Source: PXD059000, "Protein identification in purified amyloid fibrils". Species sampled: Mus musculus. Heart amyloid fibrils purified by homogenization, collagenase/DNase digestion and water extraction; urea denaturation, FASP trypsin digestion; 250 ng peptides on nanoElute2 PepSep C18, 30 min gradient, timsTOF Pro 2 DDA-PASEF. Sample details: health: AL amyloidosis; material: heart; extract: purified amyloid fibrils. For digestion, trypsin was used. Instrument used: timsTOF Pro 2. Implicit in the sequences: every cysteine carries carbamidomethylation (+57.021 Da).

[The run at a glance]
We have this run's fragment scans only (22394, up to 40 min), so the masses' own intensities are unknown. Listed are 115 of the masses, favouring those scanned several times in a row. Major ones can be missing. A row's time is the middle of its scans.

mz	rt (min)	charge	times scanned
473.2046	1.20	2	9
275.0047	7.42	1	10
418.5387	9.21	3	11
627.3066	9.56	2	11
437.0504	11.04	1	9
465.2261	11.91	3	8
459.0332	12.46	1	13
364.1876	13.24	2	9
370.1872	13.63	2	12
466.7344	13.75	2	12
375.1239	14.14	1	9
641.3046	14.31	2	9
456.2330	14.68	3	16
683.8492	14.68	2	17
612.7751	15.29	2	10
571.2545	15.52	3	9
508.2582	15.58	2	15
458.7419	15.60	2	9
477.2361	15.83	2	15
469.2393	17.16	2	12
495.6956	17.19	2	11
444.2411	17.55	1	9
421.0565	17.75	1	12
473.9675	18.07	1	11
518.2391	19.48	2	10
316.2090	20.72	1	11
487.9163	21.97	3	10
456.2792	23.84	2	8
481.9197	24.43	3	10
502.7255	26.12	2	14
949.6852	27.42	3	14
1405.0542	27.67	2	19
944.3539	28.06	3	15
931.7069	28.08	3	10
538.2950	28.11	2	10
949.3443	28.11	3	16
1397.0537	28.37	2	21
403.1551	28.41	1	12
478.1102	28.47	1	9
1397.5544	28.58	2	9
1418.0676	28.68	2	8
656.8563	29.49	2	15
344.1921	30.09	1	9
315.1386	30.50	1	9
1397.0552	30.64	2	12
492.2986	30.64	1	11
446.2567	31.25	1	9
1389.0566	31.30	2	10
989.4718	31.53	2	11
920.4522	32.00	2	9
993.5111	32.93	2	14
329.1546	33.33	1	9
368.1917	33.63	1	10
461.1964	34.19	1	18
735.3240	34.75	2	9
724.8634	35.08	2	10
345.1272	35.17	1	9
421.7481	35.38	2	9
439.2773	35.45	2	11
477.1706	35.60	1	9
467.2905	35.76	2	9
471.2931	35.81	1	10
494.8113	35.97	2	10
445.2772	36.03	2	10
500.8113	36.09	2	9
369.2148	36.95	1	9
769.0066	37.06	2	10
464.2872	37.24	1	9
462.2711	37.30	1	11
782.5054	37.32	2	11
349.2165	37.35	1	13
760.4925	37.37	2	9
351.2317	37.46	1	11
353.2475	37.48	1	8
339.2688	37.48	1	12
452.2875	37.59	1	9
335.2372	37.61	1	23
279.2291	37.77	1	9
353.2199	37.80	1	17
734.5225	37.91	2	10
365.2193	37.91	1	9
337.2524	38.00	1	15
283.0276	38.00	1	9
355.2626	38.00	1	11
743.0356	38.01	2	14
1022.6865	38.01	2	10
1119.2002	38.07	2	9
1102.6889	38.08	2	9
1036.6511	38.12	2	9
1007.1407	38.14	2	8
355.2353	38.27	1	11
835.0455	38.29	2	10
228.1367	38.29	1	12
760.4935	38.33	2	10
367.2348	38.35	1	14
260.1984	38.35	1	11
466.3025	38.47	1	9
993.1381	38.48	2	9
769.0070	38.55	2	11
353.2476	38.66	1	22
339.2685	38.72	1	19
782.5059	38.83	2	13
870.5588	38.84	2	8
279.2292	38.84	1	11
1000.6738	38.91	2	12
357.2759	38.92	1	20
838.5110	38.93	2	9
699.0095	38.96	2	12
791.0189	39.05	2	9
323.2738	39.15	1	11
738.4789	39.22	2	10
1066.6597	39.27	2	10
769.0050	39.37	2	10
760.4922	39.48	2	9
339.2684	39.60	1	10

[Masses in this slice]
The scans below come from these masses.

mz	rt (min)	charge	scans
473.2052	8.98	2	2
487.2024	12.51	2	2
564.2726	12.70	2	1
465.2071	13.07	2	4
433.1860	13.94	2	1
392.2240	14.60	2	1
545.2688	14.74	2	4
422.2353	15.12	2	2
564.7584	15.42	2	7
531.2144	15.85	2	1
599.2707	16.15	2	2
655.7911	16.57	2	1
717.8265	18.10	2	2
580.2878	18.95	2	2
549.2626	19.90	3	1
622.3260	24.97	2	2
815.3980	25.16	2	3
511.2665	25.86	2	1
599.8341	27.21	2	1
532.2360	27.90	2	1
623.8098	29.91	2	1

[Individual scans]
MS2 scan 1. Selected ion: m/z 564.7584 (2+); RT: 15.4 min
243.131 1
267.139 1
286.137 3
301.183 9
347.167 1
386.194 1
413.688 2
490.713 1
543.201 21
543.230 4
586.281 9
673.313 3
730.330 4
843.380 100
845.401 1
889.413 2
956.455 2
Top hit: DGIP[Oxidation]GSP[Oxidation]GDPGK
How sure: moderate, 75%
Close rivals: something else (very low, 25%)
Fragment assignments:
b3: 286.14
y3: 301.18
y9-17^2: 413.69
int. P[Oxidation]GSP[Oxidation]GD: 543.20
b6: 543.23
y6: 586.28
y7: 673.31
y8: 730.33
y9: 843.38
y10: 956.46

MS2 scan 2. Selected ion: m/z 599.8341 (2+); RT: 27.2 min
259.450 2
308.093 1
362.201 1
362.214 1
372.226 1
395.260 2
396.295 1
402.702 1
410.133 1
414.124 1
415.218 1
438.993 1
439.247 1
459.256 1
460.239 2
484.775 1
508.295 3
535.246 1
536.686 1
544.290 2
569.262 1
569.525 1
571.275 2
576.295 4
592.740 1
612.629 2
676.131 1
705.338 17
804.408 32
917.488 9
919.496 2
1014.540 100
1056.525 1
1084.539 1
Top hit: LAPLVEDVQSK
How sure: very high, 99%
Fragment assignments:
y3: 362.20
b4: 395.26
y7^2: 402.70
y5: 576.30
y6: 705.34
y7: 804.41
y8: 917.49
y9: 1014.54

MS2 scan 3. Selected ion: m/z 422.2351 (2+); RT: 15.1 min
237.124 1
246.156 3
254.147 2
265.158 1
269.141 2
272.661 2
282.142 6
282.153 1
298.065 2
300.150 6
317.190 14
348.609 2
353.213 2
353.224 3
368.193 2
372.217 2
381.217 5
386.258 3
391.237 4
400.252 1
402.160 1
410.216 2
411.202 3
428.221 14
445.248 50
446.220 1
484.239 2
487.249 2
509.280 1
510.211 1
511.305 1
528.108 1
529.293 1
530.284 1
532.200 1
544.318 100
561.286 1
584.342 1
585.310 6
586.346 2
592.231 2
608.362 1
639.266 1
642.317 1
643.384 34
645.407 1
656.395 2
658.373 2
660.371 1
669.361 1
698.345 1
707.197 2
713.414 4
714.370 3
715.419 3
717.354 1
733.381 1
Top hit: EAVVQAAR
How sure: very high, 98%
Fragment assignments:
y2: 246.16
y5^2: 272.66
b3-18: 282.14
b3: 300.15
y3: 317.19
b4-18: 381.22
y4-17: 428.22
y4: 445.25
y5: 544.32
y6: 643.38
b7: 669.36

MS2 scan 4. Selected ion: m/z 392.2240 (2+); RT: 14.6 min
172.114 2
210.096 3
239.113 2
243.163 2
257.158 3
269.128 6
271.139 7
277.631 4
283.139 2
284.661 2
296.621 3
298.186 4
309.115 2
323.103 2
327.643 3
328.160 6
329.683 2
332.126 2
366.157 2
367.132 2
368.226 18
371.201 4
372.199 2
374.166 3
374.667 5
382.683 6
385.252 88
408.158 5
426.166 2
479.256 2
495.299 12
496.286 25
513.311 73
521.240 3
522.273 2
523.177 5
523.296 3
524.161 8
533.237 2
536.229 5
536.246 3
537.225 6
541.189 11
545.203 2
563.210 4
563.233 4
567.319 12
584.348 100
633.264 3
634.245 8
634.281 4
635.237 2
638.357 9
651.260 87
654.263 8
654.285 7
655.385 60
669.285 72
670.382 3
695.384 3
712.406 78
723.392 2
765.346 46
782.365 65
Top hit: AGAAQPLR
How sure: very high, 99%
Fragment assignments:
y4^2: 257.16
b4: 271.14
int. GAAQ: 328.16
y3-17: 368.23
y3: 385.25
y4-18: 495.30
y4-17: 496.29
y4: 513.31
y5-17: 567.32
y5: 584.35
y6-17: 638.36
y6: 655.39
y7-17: 695.38
y7: 712.41

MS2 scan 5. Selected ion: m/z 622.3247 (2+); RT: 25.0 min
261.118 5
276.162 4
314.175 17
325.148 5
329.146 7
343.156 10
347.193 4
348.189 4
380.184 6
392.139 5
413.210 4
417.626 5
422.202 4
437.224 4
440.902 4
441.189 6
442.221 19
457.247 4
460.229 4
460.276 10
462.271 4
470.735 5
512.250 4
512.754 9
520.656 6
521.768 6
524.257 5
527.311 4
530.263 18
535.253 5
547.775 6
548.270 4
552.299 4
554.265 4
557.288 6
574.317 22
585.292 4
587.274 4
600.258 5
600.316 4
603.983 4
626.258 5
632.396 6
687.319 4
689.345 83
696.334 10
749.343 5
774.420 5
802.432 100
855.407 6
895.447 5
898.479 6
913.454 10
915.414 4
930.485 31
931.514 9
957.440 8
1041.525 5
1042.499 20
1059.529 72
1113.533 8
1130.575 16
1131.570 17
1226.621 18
Top hit: LAEQLDNIAEK
How sure: very high, 99%
Fragment assignments:
b3: 314.18
int. AEQ: 329.15
y3: 347.19
b4: 442.22
y4: 460.28
y9^2: 530.26
y5-17: 557.29
y5: 574.32
y6: 689.35
y7: 802.43
y8-17: 913.45
y8: 930.49
y9-18: 1041.53
y9-17: 1042.50
y9: 1059.53
y10-17: 1113.53
y10: 1130.58
y10 isotope: 1131.57

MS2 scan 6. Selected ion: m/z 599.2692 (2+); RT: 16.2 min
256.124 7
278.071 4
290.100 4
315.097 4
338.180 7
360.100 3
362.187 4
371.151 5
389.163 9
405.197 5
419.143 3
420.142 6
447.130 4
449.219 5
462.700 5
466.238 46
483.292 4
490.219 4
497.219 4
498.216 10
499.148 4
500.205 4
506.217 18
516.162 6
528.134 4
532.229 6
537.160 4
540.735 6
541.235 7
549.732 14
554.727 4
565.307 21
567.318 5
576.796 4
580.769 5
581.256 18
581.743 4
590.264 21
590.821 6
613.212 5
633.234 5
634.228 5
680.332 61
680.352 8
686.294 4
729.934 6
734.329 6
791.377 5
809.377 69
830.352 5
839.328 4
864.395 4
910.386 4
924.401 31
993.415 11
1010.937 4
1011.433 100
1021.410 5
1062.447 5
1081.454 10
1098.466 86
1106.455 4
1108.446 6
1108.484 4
Top hit: VSSDEDVQYR
How sure: very high, 99%
Fragment assignments:
b3-18: 256.12
y2: 338.18
int. DED: 360.10
b4-18: 371.15
b4: 389.16
y6^2: 405.20
int. SDED: 447.13
y3-17: 449.22
y7^2: 462.70
y3: 466.24
y8-18^2: 497.22
y8^2: 506.22
y9-18^2: 540.74
y9-18^2 isotope: 541.24
y9^2: 549.73
y4: 565.31
precursor-18^2: 590.26
b6: 633.23
y5: 680.33
y6: 809.38
y7: 924.40
y8-18: 993.42
y8: 1011.43
y9: 1098.47

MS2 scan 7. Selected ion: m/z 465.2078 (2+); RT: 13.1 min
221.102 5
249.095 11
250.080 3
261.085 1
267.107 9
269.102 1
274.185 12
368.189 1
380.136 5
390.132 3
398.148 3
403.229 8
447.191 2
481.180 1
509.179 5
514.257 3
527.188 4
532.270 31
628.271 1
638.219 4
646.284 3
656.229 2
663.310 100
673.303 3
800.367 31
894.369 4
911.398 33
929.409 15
Top hit: EHMEEVR
How sure: very high, 99%
Fragment assignments:
b2-18: 249.10
b2: 267.11
y2: 274.19
b3-18: 380.14
int. MEE: 390.13
b3: 398.15
y3: 403.23
b4-18: 509.18
y4-18: 514.26
b4: 527.19
y4: 532.27
b5-18: 638.22
y5-17: 646.28
b5: 656.23
y5: 663.31
y6: 800.37
precursor: 929.41

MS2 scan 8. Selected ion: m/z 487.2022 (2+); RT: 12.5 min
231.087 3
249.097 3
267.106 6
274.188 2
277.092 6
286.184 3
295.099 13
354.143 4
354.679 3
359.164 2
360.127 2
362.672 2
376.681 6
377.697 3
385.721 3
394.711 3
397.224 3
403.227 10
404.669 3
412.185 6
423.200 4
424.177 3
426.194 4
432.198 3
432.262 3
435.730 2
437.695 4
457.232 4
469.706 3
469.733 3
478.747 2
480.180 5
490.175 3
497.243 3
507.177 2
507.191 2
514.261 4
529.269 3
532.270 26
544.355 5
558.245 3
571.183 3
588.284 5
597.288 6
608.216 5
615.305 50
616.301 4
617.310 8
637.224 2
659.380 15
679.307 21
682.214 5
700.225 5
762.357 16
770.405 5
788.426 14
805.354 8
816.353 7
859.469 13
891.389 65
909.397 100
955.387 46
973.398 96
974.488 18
Top hit: [Formyl]-EHM[Oxidation]EEVR
How sure: low, 40%
Close rivals: something else (low, 60%)
Fragment assignments:
a2: 267.11
y2: 274.19
b2-18: 277.09
b2: 295.10
y3: 403.23
y4-18: 514.26
y4: 532.27
b4: 571.18
y5-64: 615.31
y5: 679.31
b5-18: 682.21
b5: 700.23
y6: 816.35
precursor: 973.40

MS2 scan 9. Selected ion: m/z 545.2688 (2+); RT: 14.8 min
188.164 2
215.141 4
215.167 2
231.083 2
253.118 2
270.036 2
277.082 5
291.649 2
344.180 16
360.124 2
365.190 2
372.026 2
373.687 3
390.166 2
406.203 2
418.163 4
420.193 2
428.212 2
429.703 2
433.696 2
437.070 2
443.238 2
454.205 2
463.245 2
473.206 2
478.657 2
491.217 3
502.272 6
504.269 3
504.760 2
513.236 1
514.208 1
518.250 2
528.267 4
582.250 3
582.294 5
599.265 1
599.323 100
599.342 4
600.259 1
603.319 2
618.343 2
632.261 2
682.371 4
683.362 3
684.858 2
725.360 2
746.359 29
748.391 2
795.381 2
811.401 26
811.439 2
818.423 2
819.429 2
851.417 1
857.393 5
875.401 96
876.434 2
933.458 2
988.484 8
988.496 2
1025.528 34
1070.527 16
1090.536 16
Top hit: TIEM[Oxidation]PQQAR
How sure: very high, 99%
Fragment assignments:
b2: 215.14
int. EM[Oxidation]: 277.08
y5-17^2: 291.65
b3: 344.18
y6^2: 373.69
int. IEM[Oxidation]: 390.17
b4-18: 473.21
b4: 491.22
y4: 502.27
y5-17: 582.29
y5: 599.32
y6: 746.36
y7-64: 811.40
y7-18: 857.39
y7: 875.40
y8: 988.48

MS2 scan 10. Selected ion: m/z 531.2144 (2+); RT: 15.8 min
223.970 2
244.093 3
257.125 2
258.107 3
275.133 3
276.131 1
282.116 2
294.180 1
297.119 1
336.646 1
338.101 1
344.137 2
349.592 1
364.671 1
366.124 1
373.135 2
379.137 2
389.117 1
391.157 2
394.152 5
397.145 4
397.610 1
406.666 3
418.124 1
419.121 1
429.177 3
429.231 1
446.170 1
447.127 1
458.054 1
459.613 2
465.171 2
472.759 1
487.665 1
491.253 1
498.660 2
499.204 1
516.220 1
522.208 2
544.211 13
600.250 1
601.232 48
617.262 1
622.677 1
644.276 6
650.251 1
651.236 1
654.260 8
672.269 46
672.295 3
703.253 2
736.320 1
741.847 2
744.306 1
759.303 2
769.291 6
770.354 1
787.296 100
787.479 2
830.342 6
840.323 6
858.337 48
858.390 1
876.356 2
Top hit: HSGDFGADAQG
How sure: very high, 99%
Fragment assignments:
int. GAD: 244.09
y3-18: 257.13
y3-17: 258.11
y3: 275.13
int. FGA: 276.13
b3: 282.12
y4-17: 373.14
b4-18: 379.14
int. DFGA: 391.16
b8^2: 394.15
b4: 397.15
a5: 516.22
precursor-18^2: 522.21
b5: 544.21
b6: 601.23
a7: 644.28
b7-18: 654.26
b7: 672.27
a8: 759.30
b8-18: 769.29
b8: 787.30
a9: 830.34
b9-18: 840.32
b9: 858.34

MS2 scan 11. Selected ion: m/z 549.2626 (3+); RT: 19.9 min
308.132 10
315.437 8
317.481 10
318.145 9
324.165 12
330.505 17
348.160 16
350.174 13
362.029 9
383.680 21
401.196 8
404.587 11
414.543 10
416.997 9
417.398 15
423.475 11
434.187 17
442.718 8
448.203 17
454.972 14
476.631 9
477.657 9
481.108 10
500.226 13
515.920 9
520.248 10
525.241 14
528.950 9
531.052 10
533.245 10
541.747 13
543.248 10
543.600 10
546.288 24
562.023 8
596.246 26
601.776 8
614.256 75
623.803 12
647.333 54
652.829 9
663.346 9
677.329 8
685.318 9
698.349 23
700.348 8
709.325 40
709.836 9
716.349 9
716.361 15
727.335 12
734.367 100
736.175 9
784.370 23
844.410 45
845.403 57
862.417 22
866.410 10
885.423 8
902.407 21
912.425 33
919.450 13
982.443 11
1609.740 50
Top hit: EVHTM[Oxidation]LGQSTEEIR
How sure: high, 90%
Fragment assignments:
int. M[Oxidation]LG: 318.15
y5^2: 324.17
b3-18: 348.16
b7-18^2: 383.68
b8-17^2: 448.20
b9^2: 500.23
b10-18^2: 541.75
precursor-17^3: 543.60
y4: 546.29
b5-18: 596.25
b5: 614.26
y5: 647.33
b6-64: 663.35
y12-18^2: 700.35
b6-18: 709.33
y6-18: 716.36
b6: 727.34
y6: 734.37
b7: 784.37
y7-18: 844.41
y7-17: 845.40
y7: 862.42
y8-17: 902.41
b8: 912.43
y8: 919.45
b9-17: 982.44

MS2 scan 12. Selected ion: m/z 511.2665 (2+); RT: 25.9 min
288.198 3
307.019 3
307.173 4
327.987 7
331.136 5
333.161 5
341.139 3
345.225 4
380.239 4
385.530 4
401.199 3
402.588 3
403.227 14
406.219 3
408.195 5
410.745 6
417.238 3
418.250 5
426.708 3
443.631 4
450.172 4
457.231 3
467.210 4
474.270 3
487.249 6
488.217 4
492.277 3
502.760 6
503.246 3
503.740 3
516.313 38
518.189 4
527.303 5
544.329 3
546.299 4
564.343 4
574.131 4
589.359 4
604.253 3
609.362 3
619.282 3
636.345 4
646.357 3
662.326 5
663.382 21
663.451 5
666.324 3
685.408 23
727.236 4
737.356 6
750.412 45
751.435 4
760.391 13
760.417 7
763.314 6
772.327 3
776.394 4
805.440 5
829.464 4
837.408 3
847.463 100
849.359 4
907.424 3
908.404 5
Top hit: SSPSFVIER
How sure: very high, 99%
Fragment assignments:
y3: 417.24
b5-18: 488.22
precursor-17^2: 502.76
y4: 516.31
y5-17: 646.36
y5: 663.38
y6: 750.41
y7-18: 829.46
y7: 847.46

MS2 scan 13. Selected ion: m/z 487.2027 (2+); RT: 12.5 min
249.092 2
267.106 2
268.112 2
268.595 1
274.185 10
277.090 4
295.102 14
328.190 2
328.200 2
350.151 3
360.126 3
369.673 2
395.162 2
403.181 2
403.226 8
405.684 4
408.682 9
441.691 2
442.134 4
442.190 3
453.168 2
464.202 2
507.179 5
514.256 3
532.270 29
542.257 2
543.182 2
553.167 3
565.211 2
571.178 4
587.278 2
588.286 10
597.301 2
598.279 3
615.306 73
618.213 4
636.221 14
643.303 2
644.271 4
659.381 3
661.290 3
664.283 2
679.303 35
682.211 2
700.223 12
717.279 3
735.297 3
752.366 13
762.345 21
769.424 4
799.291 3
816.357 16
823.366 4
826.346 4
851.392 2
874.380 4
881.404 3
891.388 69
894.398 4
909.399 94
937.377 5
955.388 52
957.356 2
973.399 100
Against scan 7, this peptide measures about 43.99 Da heavier. Recurring here: that scan's y2, y3 and y4. Moved by the same mass: scan 7's b3 to 442.13, b4 to 571.18, b5 to 700.22.
Top hit: [Formyl]-EHM[Oxidation]EEVR
How sure: low, 55%
Close rivals: something else (low, 45%)
Fragment assignments:
a2: 267.11
y2: 274.19
b2-18: 277.09
b2: 295.10
y3: 403.23
y6^2: 408.68
b3: 442.13
b4-64: 507.18
y4-18: 514.26
y4: 532.27
a4: 543.18
b4-18: 553.17
b4: 571.18
y5-64: 615.31
b5-64: 636.22
y5-18: 661.29
y5: 679.30
b5-18: 682.21
b5: 700.22
y6-64: 752.37
b6: 799.29
y6: 816.36
precursor: 973.40

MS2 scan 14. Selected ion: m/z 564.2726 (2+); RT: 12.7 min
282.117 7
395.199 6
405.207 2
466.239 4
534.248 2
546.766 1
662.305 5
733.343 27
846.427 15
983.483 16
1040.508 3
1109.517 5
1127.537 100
Top hit: SGHLAQETER
How sure: very high, 99%
Fragment assignments:
b3: 282.12
b4: 395.20
y3: 405.21
b5: 466.24
y4: 534.25
y5: 662.31
y6: 733.34
y7: 846.43
y8: 983.48
y9: 1040.51
precursor: 1127.54

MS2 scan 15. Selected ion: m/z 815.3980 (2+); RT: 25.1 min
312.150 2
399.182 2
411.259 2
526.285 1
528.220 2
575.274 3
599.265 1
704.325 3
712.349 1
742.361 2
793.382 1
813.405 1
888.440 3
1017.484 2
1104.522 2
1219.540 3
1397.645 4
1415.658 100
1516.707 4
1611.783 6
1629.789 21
Top hit: LTPVDSEALENEANK
How sure: very high, 99%
Fragment assignments:
b4: 411.26
b5: 526.29
y5: 575.27
int. PVDSEA: 599.27
y6: 704.33
b7: 742.36
b8: 813.41
y8: 888.44
y9: 1017.48
y10: 1104.52
y11: 1219.54
y13-18: 1397.65
y13: 1415.66
y14: 1516.71
precursor: 1629.79

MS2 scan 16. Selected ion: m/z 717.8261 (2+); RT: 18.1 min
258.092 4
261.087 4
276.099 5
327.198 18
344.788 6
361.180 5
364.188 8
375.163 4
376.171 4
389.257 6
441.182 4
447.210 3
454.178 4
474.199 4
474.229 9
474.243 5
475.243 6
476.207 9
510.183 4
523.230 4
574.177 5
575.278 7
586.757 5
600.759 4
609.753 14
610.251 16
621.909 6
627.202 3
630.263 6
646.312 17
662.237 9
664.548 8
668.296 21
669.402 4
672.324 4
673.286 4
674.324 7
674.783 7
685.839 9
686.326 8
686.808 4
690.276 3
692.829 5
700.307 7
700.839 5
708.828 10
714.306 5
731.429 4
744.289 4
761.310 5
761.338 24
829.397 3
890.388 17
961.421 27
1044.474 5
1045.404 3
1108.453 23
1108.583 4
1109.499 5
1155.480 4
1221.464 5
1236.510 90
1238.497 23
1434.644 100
Top hit: VVQM[Oxidation]AEDAVDGER
How sure: very high, 99%
Fragment assignments:
int. QM[Oxidation]: 276.10
b3: 327.20
y3: 361.18
b4: 474.24
y4: 476.21
y5: 575.28
y11-18^2: 609.75
y11-17^2: 610.25
y6: 646.31
y12^2: 668.30
b6: 674.32
precursor-18^2: 708.83
y7: 761.34
y8: 890.39
y9: 961.42
y10: 1108.45
y11: 1236.51
precursor: 1434.64

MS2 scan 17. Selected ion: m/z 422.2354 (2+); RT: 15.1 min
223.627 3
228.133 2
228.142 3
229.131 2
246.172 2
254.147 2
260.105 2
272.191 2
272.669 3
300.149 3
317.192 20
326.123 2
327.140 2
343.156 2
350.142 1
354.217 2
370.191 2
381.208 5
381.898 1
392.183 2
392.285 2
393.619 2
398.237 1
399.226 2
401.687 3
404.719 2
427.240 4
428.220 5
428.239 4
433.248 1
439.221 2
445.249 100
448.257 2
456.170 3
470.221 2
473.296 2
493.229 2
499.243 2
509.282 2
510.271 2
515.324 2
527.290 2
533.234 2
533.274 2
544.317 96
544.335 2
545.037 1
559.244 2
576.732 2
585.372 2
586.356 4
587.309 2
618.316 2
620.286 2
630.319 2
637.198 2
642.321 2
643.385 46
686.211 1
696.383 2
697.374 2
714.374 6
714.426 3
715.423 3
Same precursor as scan 3 and at about the same time. Shared peaks include scan 3's y3, y4, y5, y5^2 and y6.
Top hit: EAVVQAAR
How sure: high, 95%
Fragment assignments:
int. VQ: 228.13
y2-17: 229.13
y5^2: 272.67
y3: 317.19
b4-18: 381.21
int. AVVQ: 398.24
b4: 399.23
y4-18: 427.24
y4-17: 428.22
y4: 445.25
b5-18: 509.28
b5: 527.29
y5: 544.32
y6: 643.39
y7: 714.43

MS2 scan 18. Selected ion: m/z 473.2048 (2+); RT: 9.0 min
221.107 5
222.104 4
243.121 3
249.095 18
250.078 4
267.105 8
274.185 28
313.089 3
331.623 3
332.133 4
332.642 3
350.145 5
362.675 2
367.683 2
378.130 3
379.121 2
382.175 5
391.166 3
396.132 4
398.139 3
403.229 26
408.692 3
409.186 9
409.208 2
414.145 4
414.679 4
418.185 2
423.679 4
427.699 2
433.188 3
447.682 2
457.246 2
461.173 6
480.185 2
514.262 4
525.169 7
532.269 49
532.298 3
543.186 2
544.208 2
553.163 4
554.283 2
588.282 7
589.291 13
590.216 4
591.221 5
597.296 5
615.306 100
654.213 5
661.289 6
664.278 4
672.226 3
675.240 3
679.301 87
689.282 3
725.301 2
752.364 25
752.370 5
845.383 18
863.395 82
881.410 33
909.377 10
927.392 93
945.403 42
Compared with scan 7, the neutral mass is about 15.99 Da heavier. Recurring here: scan 7's b2, y2, y3 and y4. Shifted by that mass: that scan's b3 to 414.15, b4 to 543.19, b5 to 672.23, y5 to 679.30.
Top hit: EHM[Oxidation]EEVR
How sure: very high, 99%
Fragment assignments:
b2-18: 249.10
b2: 267.11
y2: 274.19
b3-64: 350.15
b3-18: 396.13
y3: 403.23
y6^2: 408.69
b3: 414.15
y4-18: 514.26
b4-18: 525.17
y4: 532.27
b4: 543.19
y5-64: 615.31
b5-18: 654.21
y5-18: 661.29
b5: 672.23
y5: 679.30
y6-64: 752.36
precursor: 945.40

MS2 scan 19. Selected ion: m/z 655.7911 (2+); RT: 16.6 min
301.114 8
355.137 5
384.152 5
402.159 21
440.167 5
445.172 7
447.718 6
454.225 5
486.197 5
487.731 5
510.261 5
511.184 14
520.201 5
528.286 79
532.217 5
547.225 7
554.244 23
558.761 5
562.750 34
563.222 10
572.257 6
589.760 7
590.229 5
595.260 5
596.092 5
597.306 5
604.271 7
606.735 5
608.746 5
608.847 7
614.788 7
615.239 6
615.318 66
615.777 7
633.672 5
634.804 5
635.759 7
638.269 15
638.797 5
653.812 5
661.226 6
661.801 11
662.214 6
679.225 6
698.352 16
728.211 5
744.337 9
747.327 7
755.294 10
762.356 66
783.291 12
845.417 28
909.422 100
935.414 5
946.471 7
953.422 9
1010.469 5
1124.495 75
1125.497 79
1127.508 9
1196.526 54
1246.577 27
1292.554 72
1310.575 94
Top hit: NAN[Deamidated]TFM[Oxidation]SPQQR
How sure: moderate, 65%
Close rivals: N[Deamidated]ANTFM[Oxidation]SPQQR (very low, 30%)
Fragment assignments, assuming the first:
b3: 301.11
b4-18: 384.15
b4: 402.16
int. N[Deamidated]TFM[Oxidation]: 511.18
y4: 528.29
y9-18^2: 554.24
y10-18^2: 589.76
y5-18: 597.31
y5: 615.32
y6-64: 698.35
y6-18: 744.34
y6: 762.36
b7: 783.29
y7: 909.42
y8-64: 946.47
y8: 1010.47
y9: 1125.50
y10: 1196.53
precursor: 1310.58

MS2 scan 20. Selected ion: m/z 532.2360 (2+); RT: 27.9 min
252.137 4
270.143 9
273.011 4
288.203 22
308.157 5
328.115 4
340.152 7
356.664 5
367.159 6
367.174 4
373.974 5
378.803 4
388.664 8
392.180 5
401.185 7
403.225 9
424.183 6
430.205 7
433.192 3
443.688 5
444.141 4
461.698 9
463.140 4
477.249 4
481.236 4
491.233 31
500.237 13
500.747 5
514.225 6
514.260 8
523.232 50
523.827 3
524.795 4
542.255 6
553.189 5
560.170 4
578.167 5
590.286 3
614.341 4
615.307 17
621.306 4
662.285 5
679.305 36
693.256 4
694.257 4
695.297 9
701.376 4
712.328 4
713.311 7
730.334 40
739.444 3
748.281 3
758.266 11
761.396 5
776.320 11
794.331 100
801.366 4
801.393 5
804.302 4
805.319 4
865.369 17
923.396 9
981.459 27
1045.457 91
Top hit: [Formyl]-LGADM[Oxidation]EDLR
How sure: high, 85%
Close rivals: something else (very low, 15%)
Fragment assignments:
b3-18: 252.14
b3: 270.14
y2: 288.20
y5-64^2: 308.16
y5^2: 340.15
b4-18: 367.16
y6-18^2: 388.66
y3: 403.23
y7-18^2: 424.18
y7^2: 433.19
y8^2: 461.70
precursor-64^2: 500.24
y4-18: 514.26
precursor-18^2: 523.23
y5-64: 615.31
y5-17: 662.29
y5: 679.31
y6-64: 730.33
b7-18: 758.27
y6-18: 776.32
y6: 794.33
y7-64: 801.37
y7: 865.37

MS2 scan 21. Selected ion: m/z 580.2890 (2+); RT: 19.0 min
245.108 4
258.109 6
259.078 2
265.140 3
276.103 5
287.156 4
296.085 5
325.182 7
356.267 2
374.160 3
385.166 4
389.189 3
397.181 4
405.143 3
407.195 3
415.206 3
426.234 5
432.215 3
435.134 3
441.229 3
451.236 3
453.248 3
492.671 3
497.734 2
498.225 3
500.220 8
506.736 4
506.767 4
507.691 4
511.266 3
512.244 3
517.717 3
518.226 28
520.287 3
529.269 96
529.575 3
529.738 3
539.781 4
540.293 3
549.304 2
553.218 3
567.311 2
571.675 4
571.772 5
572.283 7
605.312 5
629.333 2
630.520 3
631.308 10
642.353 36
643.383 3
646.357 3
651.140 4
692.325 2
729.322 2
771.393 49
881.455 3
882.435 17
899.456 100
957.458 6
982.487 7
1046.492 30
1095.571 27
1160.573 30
Top hit: LM[Oxidation]QELPQER
How sure: very high, 99%
Fragment assignments:
int. QE: 258.11
y4^2: 265.14
b3: 389.19
int. M[Oxidation]QE: 405.14
y3: 432.22
y7-18^2: 441.23
b4-18: 500.22
y4-18: 511.27
y4-17: 512.24
b4: 518.23
y4: 529.27
b5-64: 567.31
precursor-17^2: 571.77
b5: 631.31
y5: 642.35
y6: 771.39
y7-18: 881.46
y7-17: 882.44
y7: 899.46
y8-64: 982.49
y8: 1046.49

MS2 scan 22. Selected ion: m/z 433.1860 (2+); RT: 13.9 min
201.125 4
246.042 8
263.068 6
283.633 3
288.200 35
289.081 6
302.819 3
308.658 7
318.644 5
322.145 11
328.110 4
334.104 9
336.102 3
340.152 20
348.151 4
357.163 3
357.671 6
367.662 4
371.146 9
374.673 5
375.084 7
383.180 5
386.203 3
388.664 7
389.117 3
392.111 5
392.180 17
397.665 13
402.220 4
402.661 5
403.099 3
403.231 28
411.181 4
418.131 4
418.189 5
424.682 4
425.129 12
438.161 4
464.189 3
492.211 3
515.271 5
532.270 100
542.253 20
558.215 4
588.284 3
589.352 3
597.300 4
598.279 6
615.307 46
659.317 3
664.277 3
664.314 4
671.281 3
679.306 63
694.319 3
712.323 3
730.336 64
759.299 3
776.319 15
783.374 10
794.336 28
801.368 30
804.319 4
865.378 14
Compared with scan 20, the neutral mass is about 198.10 Da lighter. Recurring here: scan 20's y2, y3, y5, y5^2 and y6.
Top hit: ADM[Oxidation]EDLR
How sure: very high, 98%
Fragment assignments:
int. DM[Oxidation]: 263.07
y2: 288.20
b3: 334.10
y5^2: 340.15
y3-17: 386.20
y6-18^2: 388.66
int. DM[Oxidation]E: 392.11
y6^2: 397.67
y3: 403.23
precursor-17^2: 424.68
y4: 532.27
y5-64: 615.31
y5: 679.31
y6-64: 730.34
y6-18: 776.32
y6: 794.34

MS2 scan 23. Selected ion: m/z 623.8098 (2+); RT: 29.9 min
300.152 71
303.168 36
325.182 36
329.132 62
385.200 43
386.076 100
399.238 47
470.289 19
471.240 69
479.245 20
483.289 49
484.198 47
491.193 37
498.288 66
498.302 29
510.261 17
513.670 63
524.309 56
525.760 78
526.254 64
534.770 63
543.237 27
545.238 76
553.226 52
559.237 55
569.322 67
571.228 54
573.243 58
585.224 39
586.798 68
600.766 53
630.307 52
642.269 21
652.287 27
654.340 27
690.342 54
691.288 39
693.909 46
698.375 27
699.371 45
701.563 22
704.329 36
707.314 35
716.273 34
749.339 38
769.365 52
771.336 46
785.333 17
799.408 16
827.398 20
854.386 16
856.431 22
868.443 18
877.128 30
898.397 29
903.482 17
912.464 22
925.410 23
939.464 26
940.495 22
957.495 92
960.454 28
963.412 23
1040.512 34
Top hit: AVLDVAETGTEAA
How sure: high, 85%
Close rivals: something else (very low, 15%)
Fragment assignments:
b5: 498.29
b6: 569.32
b7: 698.38
y8: 749.34
b8: 799.41
b9: 856.43
b10-18: 939.46
b10: 957.50
y10: 963.41

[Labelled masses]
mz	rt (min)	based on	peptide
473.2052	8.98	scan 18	EHM[Oxidation]EEVR
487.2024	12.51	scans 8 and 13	[Formyl]-EHM[Oxidation]EEVR (uncertain)
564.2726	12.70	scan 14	SGHLAQETER
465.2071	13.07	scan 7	EHMEEVR
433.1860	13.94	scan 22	ADM[Oxidation]EDLR
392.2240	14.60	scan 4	AGAAQPLR
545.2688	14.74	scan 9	TIEM[Oxidation]PQQAR
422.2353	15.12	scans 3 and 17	EAVVQAAR
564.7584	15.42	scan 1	DGIP[Oxidation]GSP[Oxidation]GDPGK (uncertain)
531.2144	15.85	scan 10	HSGDFGADAQG
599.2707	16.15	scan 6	VSSDEDVQYR
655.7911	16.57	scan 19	NAN[Deamidated]TFM[Oxidation]SPQQR (site uncertain)
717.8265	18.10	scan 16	VVQM[Oxidation]AEDAVDGER
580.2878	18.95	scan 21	LM[Oxidation]QELPQER
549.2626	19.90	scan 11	EVHTM[Oxidation]LGQSTEEIR
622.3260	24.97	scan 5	LAEQLDNIAEK
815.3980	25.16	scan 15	LTPVDSEALENEANK
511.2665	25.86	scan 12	SSPSFVIER
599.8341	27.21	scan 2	LAPLVEDVQSK
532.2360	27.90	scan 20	[Formyl]-LGADM[Oxidation]EDLR
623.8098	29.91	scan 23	AVLDVAETGTEAA